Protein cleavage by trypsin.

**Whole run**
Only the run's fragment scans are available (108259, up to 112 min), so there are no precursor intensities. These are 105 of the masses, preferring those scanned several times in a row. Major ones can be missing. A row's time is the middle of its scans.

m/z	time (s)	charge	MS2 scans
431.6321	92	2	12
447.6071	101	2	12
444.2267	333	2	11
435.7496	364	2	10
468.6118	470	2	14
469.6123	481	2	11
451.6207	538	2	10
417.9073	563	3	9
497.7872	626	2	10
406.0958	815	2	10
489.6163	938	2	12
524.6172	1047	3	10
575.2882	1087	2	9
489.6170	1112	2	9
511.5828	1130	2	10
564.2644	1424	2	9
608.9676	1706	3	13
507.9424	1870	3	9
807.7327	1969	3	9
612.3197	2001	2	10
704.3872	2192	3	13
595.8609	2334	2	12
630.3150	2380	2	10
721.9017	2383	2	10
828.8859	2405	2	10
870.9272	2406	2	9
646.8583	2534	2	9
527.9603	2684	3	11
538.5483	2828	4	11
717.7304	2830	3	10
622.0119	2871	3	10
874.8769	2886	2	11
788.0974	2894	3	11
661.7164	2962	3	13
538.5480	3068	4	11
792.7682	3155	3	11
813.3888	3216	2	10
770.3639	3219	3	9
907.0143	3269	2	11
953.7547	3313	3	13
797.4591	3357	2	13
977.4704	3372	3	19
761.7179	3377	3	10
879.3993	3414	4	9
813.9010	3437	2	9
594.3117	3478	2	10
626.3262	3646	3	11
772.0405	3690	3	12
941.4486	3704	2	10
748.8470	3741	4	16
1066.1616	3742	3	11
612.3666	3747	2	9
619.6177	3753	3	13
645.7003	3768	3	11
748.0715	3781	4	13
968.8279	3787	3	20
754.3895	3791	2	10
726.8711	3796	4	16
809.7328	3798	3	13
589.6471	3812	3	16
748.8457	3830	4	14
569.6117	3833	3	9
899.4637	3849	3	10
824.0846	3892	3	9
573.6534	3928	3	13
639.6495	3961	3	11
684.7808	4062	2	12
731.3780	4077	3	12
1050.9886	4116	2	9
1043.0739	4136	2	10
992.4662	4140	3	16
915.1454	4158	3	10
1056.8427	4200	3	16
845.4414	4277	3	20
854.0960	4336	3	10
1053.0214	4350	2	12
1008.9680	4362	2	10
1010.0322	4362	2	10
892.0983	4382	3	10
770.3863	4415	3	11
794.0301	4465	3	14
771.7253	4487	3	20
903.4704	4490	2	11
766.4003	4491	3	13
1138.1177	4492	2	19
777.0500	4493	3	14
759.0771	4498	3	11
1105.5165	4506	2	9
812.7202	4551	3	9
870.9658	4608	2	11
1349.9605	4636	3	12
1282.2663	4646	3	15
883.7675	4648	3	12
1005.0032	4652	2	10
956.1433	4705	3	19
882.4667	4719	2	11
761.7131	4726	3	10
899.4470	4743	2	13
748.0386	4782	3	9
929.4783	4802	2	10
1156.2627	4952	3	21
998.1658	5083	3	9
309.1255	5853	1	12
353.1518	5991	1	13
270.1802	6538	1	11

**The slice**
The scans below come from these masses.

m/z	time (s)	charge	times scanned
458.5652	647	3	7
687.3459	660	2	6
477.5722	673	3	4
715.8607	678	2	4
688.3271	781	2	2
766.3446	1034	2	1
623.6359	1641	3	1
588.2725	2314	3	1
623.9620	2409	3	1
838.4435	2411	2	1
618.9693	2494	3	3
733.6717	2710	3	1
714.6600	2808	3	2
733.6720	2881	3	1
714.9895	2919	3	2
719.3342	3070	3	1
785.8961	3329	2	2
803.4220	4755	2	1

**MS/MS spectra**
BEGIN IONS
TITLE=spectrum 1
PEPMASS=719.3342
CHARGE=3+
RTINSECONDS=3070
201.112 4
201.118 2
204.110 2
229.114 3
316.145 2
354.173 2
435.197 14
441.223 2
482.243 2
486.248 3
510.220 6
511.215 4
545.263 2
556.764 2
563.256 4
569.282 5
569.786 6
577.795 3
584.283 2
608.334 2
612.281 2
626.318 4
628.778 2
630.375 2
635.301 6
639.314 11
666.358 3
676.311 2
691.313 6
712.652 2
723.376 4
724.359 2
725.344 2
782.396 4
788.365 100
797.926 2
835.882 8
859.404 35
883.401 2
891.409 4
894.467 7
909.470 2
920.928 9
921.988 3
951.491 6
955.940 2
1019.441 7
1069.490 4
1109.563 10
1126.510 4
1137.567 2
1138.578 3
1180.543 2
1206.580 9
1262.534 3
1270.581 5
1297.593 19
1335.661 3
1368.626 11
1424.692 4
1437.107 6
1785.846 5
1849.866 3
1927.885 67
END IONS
Peptide call: no reliable match

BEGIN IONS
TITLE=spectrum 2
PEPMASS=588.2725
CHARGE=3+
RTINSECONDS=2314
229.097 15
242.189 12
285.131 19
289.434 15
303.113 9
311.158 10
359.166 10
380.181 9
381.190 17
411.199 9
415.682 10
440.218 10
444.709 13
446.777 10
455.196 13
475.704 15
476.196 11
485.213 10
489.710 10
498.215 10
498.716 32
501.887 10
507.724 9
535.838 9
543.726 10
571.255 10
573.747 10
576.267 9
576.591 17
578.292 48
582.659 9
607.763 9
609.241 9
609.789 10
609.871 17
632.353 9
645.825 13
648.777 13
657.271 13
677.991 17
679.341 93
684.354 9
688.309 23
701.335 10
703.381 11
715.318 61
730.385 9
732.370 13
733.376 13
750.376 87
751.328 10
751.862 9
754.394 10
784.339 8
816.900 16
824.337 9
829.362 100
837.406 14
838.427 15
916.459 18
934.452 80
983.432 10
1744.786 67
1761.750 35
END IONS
Peptide call: ELHFGMNPSATGC[Carbamidomethyl]TLK
How sure: fairly high
Fragment assignments: y_5 = 578.29, y_6 = 679.34, y_7 = 750.38, y_8 = 837.41, y_9 = 934.45, b_6 = 715.32, b_7 = 829.36, y_7-H2O = 732.37, y_9-H2O = 916.46, b_8-NH3²⁺ = 455.20, b_9-H2O²⁺ = 498.22, b_9-NH3²⁺ = 498.72, HF internal = 285.13

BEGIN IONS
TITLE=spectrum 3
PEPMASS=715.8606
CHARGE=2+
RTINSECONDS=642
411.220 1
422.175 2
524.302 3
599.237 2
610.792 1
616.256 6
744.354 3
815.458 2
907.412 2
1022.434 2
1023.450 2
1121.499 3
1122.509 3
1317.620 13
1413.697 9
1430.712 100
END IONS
Peptide call: LPVVDYKH[Carbamidomethyl]C[Carbamidomethyl]SR
How sure: medium
Fragment assignments: y_3 = 422.18, y_4 = 616.26, y_5 = 744.35, y_6 = 907.41, y_7 = 1022.43, y_8 = 1121.50, y_9²⁺ = 610.79, y_10 = 1317.62, b_5 = 524.30, b_7 = 815.46, y_4-NH3 = 599.24, precursor = 1430.71, PVVD internal = 411.22, y_8+i = 1122.51

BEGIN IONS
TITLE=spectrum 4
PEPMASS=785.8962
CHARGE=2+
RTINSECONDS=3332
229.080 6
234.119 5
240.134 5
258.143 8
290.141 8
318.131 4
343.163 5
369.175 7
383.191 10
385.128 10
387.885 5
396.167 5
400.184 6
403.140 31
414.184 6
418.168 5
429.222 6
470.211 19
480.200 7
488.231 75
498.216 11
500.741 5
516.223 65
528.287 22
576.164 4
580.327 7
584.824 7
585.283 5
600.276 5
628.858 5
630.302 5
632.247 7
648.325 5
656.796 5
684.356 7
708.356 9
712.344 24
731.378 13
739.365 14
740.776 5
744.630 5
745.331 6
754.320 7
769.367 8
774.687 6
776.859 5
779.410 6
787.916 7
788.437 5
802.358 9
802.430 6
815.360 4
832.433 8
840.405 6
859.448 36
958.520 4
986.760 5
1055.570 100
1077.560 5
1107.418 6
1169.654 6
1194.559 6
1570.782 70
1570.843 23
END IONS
Peptide call: SEEGLPVGAGLEDLGK
How sure: fairly high
Fragment assignments: y_7 = 731.38, y_8 = 802.43, y_9 = 859.45, y_10 = 958.52, y_11 = 1055.57, y_11²⁺ = 528.29, y_12²⁺ = 584.82, b_4 = 403.14, b_5 = 516.22, b_7 = 712.34, b_8 = 769.37, b_9 = 840.41, b_4-H2O = 385.13, b_5-H2O = 498.22, a_3 = 318.13, a_5 = 488.23, a_7 = 684.36, precursor = 1570.78

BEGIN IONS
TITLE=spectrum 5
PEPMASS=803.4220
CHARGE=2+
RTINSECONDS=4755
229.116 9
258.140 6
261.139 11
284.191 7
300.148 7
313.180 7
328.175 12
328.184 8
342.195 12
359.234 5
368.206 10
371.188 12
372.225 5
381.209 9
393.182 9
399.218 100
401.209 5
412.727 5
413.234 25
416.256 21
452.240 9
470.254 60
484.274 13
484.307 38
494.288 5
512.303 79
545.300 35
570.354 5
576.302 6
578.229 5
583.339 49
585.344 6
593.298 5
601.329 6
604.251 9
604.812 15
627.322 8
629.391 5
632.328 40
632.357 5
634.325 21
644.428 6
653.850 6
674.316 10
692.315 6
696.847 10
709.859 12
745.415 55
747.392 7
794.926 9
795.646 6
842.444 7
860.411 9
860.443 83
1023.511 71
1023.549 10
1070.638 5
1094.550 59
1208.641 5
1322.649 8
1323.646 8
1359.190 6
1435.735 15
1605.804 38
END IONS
Peptide call: AVIDIAYDISEGLAR
How sure: high
Fragment assignments: y_3 = 359.23, y_4 = 416.26, y_5 = 545.30, y_6 = 632.33, y_7 = 745.42, y_8 = 860.44, y_9 = 1023.51, y_10 = 1094.55, y_12 = 1322.65, y_13 = 1435.74, b_3 = 284.19, b_4 = 399.22, b_5 = 512.30, b_6 = 583.34, y_8-H2O = 842.44, y_13-NH3²⁺ = 709.86, b_4-H2O = 381.21, b_5-H2O = 494.29, a_5 = 484.31, ID internal = 229.12, VID internal = 328.18, EGLA internal = 371.19, IDIA internal = 413.23, y_12+i = 1323.65

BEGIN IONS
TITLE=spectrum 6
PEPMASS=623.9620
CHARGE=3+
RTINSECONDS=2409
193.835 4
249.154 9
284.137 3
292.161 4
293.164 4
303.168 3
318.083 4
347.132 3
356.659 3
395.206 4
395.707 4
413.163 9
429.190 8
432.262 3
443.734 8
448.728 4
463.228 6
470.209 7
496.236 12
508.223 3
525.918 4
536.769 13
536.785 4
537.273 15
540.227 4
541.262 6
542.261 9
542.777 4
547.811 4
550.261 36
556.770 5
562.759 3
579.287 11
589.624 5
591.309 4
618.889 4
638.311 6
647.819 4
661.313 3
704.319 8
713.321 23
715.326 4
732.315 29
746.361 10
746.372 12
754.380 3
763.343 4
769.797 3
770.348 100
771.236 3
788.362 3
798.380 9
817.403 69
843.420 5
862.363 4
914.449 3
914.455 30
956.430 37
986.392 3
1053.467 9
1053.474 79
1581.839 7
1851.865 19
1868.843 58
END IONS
Peptide call: LYKPEDAPWGYSC[Carbamidomethyl]VGK
How sure: fairly high
Fragment assignments: y_4 = 463.23, y_5 = 550.26, y_6 = 713.32, y_7 = 770.35, y_8 = 956.43, y_9 = 1053.47, y_10²⁺ = 562.76, b_6 = 746.37, b_7 = 817.40, b_8 = 914.46, b_10²⁺ = 579.29, b_12²⁺ = 704.32, y_8-NH3²⁺ = 470.21, y_14-H2O²⁺ = 788.36, b_8-H2O²⁺ = 448.73, b_9-NH3²⁺ = 542.26, a_2 = 249.15, PW internal = 284.14, YK internal = 292.16, PEDA internal = 413.16

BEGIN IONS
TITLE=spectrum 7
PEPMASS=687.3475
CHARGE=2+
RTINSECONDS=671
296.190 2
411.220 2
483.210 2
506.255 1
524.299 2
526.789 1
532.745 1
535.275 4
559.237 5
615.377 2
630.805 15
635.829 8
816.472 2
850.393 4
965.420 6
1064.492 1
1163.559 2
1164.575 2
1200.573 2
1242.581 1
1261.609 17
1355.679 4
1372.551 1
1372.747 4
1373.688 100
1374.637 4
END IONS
Peptide call: LPVVDYKHC[Carbamidomethyl]SR
How sure: high
Fragment assignments: y_4 = 559.24, y_6 = 850.39, y_7 = 965.42, y_7²⁺ = 483.21, y_8 = 1064.49, y_8²⁺ = 532.75, y_9 = 1163.56, y_10²⁺ = 630.81, b_5 = 524.30, y_10-H2O = 1242.58, precursor = 1373.69, PVVD internal = 411.22, VDYK internal = 506.26

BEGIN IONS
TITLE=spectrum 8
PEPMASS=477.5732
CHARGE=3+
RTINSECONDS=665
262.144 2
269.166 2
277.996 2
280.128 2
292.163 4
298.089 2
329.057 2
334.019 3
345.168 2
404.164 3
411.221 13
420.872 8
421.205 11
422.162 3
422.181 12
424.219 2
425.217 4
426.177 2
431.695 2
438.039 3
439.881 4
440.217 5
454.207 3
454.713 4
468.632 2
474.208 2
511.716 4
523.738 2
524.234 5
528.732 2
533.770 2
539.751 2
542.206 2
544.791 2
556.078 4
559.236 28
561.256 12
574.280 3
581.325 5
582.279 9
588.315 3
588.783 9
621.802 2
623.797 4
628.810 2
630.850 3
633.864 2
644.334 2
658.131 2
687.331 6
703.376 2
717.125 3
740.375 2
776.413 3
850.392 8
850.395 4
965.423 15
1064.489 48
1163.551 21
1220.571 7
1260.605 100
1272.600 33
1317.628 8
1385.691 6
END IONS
Against scan 7, this peptide measures about 57.02 Da heavier. Shared peaks include that scan's y_4, y_6, y_7, y_8 and y_9. Moved by the same mass: scan 7's b_5 to 581.33.
Peptide call: [Carbamidomethyl]-LPVVDYKHC[Carbamidomethyl]SR
How sure: medium
Fragment assignments: y_3 = 422.18, y_4 = 559.24, y_4²⁺ = 280.13, y_5 = 687.33, y_6 = 850.40, y_7 = 965.42, y_8 = 1064.49, y_9 = 1163.55, y_9²⁺ = 582.28, y_10 = 1260.61, y_10³⁺ = 420.87, b_5 = 581.33, b_10²⁺ = 628.81, y_3-H2O = 404.16, y_4-NH3 = 542.21, y_7-H2O²⁺ = 474.21, y_8-H2O²⁺ = 523.74, y_8-NH3²⁺ = 524.23, y_10-H2O²⁺ = 621.80, YK internal = 292.16, PVVD internal = 411.22, PVVDY internal = 574.28, y_10³⁺+i = 421.21

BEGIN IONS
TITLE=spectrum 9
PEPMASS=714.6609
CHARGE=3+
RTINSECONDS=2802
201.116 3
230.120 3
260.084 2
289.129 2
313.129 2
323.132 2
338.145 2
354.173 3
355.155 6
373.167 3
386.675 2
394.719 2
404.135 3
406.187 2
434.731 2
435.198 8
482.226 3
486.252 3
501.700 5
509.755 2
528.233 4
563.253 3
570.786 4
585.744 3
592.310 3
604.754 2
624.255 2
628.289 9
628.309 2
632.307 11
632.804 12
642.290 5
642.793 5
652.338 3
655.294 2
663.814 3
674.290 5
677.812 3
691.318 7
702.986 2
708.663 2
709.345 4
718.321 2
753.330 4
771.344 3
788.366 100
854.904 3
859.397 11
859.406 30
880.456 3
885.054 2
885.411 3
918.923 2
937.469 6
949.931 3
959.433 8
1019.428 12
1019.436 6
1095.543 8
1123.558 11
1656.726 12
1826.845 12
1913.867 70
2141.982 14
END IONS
Peptide call: DISGLTHGVGWC[Carbamidomethyl]APQQGAC[Carbamidomethyl]K
How sure: high
Fragment assignments: y_4 = 435.20, y_5 = 563.25, y_6 = 691.32, y_7 = 788.37, y_8 = 859.41, y_9 = 1019.44, y_15 = 1656.73, y_16²⁺ = 885.41, y_17 = 1826.85, y_18 = 1913.87, b_4 = 373.17, b_5 = 486.25, b_9 = 880.46, b_10 = 937.47, b_11 = 1123.56, b_12²⁺ = 642.29, b_13²⁺ = 677.81, y_6-NH3 = 674.29, y_7-NH3 = 771.34, b_4-H2O = 355.16, precursor-H2O³⁺ = 708.66, precursor = 2141.98, PQQ internal = 354.17, GWC[Carbamidomethyl] internal = 404.14, b_12²⁺+i = 642.79

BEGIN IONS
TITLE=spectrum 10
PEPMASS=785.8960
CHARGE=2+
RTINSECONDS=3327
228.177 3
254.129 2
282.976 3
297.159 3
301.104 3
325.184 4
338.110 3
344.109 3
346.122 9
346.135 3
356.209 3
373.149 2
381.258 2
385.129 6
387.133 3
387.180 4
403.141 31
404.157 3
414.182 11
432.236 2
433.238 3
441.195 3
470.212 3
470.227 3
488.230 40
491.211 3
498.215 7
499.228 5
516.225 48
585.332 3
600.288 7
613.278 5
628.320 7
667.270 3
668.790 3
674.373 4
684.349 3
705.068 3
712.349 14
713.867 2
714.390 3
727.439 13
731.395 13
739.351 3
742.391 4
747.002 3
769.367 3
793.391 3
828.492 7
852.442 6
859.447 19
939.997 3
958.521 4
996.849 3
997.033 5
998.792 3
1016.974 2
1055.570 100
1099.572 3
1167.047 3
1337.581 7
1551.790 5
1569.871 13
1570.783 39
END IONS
Same precursor as scan 4 and at about the same time. Recurring here: that scan's b_4, b_5, b_7, b_8, y_7, y_9, y_10 and y_11.
Peptide call: SEEGLPVGAGLEDLGK
How sure: high
Fragment assignments: y_6 = 674.37, y_7 = 731.40, y_9 = 859.45, y_10 = 958.52, y_11 = 1055.57, y_15²⁺ = 742.39, b_3 = 346.12, b_4 = 403.14, b_5 = 516.23, b_6 = 613.28, b_7 = 712.35, b_8 = 769.37, b_4-H2O = 385.13, b_5-H2O = 498.22, a_5 = 488.23, a_7 = 684.35, precursor = 1570.78, PVGA internal = 325.18

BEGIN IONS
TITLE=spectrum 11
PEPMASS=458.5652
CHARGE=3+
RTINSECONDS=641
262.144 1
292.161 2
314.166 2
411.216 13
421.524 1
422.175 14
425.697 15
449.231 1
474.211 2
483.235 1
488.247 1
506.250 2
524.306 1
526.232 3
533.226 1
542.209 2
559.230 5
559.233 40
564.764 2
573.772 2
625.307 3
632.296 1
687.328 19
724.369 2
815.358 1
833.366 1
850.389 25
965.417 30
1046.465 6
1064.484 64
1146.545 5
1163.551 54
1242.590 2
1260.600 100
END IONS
Same neutral mass as scan 7, at another charge and at about the same time. Recurring here: scan 7's b_5, y_4, y_6, y_7, y_8 and y_9.
Peptide call: LPVVDYKHC[Carbamidomethyl]SR
How sure: high
Fragment assignments: y_3 = 422.18, y_4 = 559.23, y_5 = 687.33, y_6 = 850.39, y_6²⁺ = 425.70, y_7 = 965.42, y_8 = 1064.48, y_9 = 1163.55, y_10 = 1260.60, b_5 = 524.31, y_4-NH3 = 542.21, y_6-NH3 = 833.37, y_7-H2O²⁺ = 474.21, y_8-H2O = 1046.47, y_10-H2O = 1242.59, YK internal = 292.16, VVD internal = 314.17

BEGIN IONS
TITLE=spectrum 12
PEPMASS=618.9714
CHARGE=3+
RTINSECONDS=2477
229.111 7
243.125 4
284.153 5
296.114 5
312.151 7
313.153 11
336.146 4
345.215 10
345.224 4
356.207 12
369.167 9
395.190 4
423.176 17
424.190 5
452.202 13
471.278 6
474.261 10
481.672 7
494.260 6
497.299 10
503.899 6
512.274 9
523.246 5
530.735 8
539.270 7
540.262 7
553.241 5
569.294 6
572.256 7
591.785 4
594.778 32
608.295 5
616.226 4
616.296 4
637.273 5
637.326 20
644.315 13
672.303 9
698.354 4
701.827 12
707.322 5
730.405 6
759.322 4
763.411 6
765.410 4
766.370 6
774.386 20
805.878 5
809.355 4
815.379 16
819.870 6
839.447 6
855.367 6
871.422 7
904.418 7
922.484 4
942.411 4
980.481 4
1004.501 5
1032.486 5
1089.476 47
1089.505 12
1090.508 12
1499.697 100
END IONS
Peptide call: ILEPDVVGEEHYEVAR
How sure: high
Fragment assignments: y_3 = 345.22, y_4 = 474.26, y_5 = 637.33, y_6 = 774.39, y_8 = 1032.49, y_9 = 1089.51, y_10²⁺ = 594.78, y_11²⁺ = 644.32, y_12²⁺ = 701.83, y_13 = 1499.70, y_15²⁺ = 871.42, y_14-H2O²⁺ = 805.88, PDV internal = 312.15, y_9+i = 1090.51

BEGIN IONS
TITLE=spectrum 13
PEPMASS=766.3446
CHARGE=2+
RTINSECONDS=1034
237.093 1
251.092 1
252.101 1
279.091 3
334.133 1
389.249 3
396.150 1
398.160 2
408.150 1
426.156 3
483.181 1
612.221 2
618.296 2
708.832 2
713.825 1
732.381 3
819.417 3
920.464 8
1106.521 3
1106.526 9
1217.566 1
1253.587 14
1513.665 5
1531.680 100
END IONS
Peptide call: DYFGETSEDVNKK
How sure: high
Fragment assignments: y_3 = 389.25, y_6 = 732.38, y_7 = 819.42, y_8 = 920.46, y_10 = 1106.53, y_11 = 1253.59, y_12²⁺ = 708.83, b_2 = 279.09, b_3 = 426.16, b_4 = 483.18, b_5 = 612.22, y_11-H2O²⁺ = 618.30, b_3-H2O = 408.15, precursor = 1531.68

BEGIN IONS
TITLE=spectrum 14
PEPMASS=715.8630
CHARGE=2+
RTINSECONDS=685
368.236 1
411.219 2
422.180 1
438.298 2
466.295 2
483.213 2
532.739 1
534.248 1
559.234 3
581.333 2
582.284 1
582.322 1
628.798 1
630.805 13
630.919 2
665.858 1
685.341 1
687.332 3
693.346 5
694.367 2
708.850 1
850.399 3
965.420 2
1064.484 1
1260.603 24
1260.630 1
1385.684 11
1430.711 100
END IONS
Compared with scan 7, this peptide measures about 57.03 Da heavier. Recurring here: scan 7's y_4, y_6, y_7, y_7²⁺, y_8, y_8²⁺ and y_10²⁺. Shifted by that mass: scan 7's b_5 to 581.33.
Peptide call: [Carbamidomethyl]-LPVVDYKHC[Carbamidomethyl]SR
How sure: fairly high
Fragment assignments: y_3 = 422.18, y_4 = 559.23, y_5 = 687.33, y_6 = 850.40, y_7 = 965.42, y_7²⁺ = 483.21, y_8 = 1064.48, y_8²⁺ = 532.74, y_9²⁺ = 582.28, y_10 = 1260.60, y_10²⁺ = 630.81, b_4 = 466.30, b_5 = 581.33, b_10²⁺ = 628.80, precursor = 1430.71, PVVD internal = 411.22

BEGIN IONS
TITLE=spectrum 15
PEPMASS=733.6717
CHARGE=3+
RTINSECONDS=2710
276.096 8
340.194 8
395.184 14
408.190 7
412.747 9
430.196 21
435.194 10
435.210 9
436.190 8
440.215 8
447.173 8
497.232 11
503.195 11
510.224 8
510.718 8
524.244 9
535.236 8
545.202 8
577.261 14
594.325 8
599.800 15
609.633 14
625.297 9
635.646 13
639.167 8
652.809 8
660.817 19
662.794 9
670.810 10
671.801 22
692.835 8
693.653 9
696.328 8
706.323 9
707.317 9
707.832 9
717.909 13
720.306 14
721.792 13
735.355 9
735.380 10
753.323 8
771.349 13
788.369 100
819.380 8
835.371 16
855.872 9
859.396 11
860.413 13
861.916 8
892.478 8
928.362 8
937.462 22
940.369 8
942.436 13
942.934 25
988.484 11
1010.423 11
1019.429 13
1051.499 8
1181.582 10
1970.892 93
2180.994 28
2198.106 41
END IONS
Peptide call: [Carbamidomethyl]-DISGLTHGVGWC[Carbamidomethyl]APQQGAC[Carbamidomethyl]K
How sure: very low
Next best: DISGLTH[Carbamidomethyl]GVGWC[Carbamidomethyl]APQQGAC[Carbamidomethyl]K (very low)
Fragment assignments under the best match: y_4 = 435.21, y_7 = 788.37, y_8 = 859.40, y_9 = 1019.43, y_9²⁺ = 510.22, b_4 = 430.20, b_9 = 937.46, b_12²⁺ = 670.81, b_13²⁺ = 706.32, y_7-NH3 = 771.35

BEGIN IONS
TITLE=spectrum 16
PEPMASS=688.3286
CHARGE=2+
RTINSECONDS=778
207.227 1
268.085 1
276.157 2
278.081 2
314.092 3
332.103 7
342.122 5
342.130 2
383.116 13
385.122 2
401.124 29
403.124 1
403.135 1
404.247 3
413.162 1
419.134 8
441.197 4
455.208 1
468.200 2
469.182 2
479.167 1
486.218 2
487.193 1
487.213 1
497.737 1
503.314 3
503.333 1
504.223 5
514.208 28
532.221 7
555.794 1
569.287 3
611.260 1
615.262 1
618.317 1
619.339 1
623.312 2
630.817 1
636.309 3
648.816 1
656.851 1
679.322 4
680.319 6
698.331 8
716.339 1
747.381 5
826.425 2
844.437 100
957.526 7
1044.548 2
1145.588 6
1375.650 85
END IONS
Peptide call: DDTSIPEDVKEK
How sure: high
Fragment assignments: y_2 = 276.16, y_3 = 404.25, y_4 = 503.31, y_6 = 747.38, y_7 = 844.44, y_8 = 957.53, y_9 = 1044.55, y_10 = 1145.59, y_11²⁺ = 630.82, b_3 = 332.10, b_4 = 419.13, b_5 = 532.22, y_7-H2O = 826.43, b_3-H2O = 314.09, b_4-H2O = 401.12, b_5-H2O = 514.21, b_6-H2O = 611.26, a_5 = 504.22, precursor-H2O²⁺ = 679.32, precursor = 1375.65, PEDV internal = 441.20, IPED internal = 455.21, PEDVK internal = 569.29, PEDVKE internal = 698.33

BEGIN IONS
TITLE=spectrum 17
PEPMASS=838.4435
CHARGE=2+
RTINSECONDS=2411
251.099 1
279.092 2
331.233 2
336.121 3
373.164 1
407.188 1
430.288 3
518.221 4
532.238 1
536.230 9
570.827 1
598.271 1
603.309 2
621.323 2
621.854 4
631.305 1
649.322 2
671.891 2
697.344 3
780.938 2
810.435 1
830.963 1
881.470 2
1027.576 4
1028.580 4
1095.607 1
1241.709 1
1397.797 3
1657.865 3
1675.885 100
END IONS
Peptide call: DYGVTLPQKEDVIAK
How sure: high
Fragment assignments: y_3 = 331.23, y_9 = 1027.58, y_10²⁺ = 570.83, y_11 = 1241.71, y_13 = 1397.80, y_14²⁺ = 780.94, b_2 = 279.09, b_3 = 336.12, b_5 = 536.23, b_6 = 649.32, b_5-H2O = 518.22, b_6-H2O = 631.31, a_2 = 251.10, a_6 = 621.32, precursor = 1675.89, y_9+i = 1028.58

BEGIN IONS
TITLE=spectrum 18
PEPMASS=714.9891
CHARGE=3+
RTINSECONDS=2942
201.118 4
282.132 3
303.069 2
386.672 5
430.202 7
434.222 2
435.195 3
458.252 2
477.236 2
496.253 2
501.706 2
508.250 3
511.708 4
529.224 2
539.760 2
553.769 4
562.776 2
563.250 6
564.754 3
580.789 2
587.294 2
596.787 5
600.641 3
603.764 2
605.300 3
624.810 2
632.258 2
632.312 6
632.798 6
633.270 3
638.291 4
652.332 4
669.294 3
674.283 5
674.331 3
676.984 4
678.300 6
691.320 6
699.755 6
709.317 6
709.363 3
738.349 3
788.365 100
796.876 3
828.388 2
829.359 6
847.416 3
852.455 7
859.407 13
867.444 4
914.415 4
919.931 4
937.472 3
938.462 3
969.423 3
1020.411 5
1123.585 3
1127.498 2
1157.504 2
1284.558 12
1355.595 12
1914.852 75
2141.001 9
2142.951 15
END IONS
Peptide call: unidentified

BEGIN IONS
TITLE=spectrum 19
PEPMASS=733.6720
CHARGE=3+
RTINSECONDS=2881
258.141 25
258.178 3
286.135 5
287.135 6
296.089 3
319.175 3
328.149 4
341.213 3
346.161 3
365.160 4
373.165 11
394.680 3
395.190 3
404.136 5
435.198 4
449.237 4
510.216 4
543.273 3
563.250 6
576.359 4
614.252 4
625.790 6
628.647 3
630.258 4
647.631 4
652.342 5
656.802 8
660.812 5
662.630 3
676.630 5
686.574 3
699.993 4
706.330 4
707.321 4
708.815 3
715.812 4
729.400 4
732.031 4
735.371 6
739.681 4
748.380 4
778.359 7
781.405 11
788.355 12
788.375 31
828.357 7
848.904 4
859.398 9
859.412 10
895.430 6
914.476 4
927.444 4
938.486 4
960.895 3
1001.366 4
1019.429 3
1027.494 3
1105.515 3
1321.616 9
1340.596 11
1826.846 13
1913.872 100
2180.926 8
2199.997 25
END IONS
Compared with scan 9, the neutral mass is about 57.03 Da heavier. Recurring here: that scan's y_4, y_5, y_7, y_8, y_9, y_17 and y_18. Shifted by that mass, divided by the ion's charge: scan 9's b_5 to 543.27, b_13²⁺ to 706.33.
Peptide call: [Carbamidomethyl]-DISGLTHGVGWC[Carbamidomethyl]APQQGAC[Carbamidomethyl]K
How sure: medium
Fragment assignments: y_4 = 435.20, y_5 = 563.25, y_6²⁺ = 346.16, y_7 = 788.38, y_7²⁺ = 394.68, y_8 = 859.41, y_9 = 1019.43, y_9²⁺ = 510.22, y_14²⁺ = 778.36, y_17 = 1826.85, y_18 = 1913.87, b_2 = 286.14, b_3 = 373.17, b_5 = 543.27, b_12 = 1340.60, b_13²⁺ = 706.33, a_2 = 258.14, GWC[Carbamidomethyl] internal = 404.14

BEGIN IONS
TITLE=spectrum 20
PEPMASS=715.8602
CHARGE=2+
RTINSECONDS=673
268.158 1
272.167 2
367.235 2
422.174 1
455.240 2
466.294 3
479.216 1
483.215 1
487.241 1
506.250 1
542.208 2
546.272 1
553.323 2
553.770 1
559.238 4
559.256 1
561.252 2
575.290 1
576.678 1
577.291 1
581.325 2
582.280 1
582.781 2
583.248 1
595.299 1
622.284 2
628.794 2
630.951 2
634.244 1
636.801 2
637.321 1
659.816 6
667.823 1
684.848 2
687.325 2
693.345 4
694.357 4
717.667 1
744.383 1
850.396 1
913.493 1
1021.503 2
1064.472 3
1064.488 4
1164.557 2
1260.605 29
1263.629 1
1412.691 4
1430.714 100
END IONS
Same precursor as scan 14 and at about the same time. The peaks in common include scan 14's y_3, y_4, y_5, y_6, y_7²⁺, y_8, y_9²⁺ and y_10.
Peptide call: [Carbamidomethyl]-LPVVDYKHC[Carbamidomethyl]SR
How sure: fairly high
Fragment assignments: y_3 = 422.17, y_4 = 559.24, y_5 = 687.33, y_6 = 850.40, y_7²⁺ = 483.22, y_8 = 1064.49, y_9²⁺ = 582.28, y_10 = 1260.61, b_3 = 367.24, b_4 = 466.29, b_5 = 581.33, b_6 = 744.38, b_10²⁺ = 628.79, y_4-NH3 = 542.21, y_10-NH3²⁺ = 622.28, precursor = 1430.71

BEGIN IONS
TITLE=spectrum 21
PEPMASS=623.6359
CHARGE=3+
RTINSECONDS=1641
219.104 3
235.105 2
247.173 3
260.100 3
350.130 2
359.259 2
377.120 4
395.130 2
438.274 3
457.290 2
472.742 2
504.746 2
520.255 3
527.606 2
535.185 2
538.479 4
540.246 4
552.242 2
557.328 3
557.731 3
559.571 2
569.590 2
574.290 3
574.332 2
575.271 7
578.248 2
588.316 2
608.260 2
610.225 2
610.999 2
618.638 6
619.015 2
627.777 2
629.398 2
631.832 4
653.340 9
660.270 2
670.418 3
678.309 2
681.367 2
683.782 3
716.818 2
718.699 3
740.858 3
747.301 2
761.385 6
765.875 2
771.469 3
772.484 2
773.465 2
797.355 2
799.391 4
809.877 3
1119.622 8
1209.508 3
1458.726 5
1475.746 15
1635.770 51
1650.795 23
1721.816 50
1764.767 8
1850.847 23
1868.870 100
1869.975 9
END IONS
Peptide call: FAETDGEPHNTITPIAR
How sure: medium
Fragment assignments: y_5 = 557.33, y_6 = 670.42, y_7 = 771.47, y_10 = 1119.62, y_12²⁺ = 653.34, y_14²⁺ = 761.39, y_15 = 1650.80, y_16 = 1721.82

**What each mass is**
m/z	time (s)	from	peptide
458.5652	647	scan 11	LPVVDYKHC[Carbamidomethyl]SR
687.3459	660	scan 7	LPVVDYKHC[Carbamidomethyl]SR
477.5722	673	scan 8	[Carbamidomethyl]-LPVVDYKHC[Carbamidomethyl]SR (uncertain)
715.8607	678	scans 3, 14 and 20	[Carbamidomethyl]-LPVVDYKHC[Carbamidomethyl]SR
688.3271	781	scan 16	DDTSIPEDVKEK
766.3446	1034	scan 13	DYFGETSEDVNKK
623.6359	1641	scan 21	FAETDGEPHNTITPIAR (uncertain)
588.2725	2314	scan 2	ELHFGMNPSATGC[Carbamidomethyl]TLK
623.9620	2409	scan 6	LYKPEDAPWGYSC[Carbamidomethyl]VGK
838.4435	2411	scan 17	DYGVTLPQKEDVIAK
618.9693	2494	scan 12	ILEPDVVGEEHYEVAR
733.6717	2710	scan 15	[Carbamidomethyl]-DISGLTHGVGWC[Carbamidomethyl]APQQGAC[Carbamidomethyl]K (only a guess)
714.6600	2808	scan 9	DISGLTHGVGWC[Carbamidomethyl]APQQGAC[Carbamidomethyl]K
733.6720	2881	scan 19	[Carbamidomethyl]-DISGLTHGVGWC[Carbamidomethyl]APQQGAC[Carbamidomethyl]K (uncertain)
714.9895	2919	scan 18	unassigned
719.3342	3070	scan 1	unassigned
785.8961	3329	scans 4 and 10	SEEGLPVGAGLEDLGK
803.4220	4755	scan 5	AVIDIAYDISEGLAR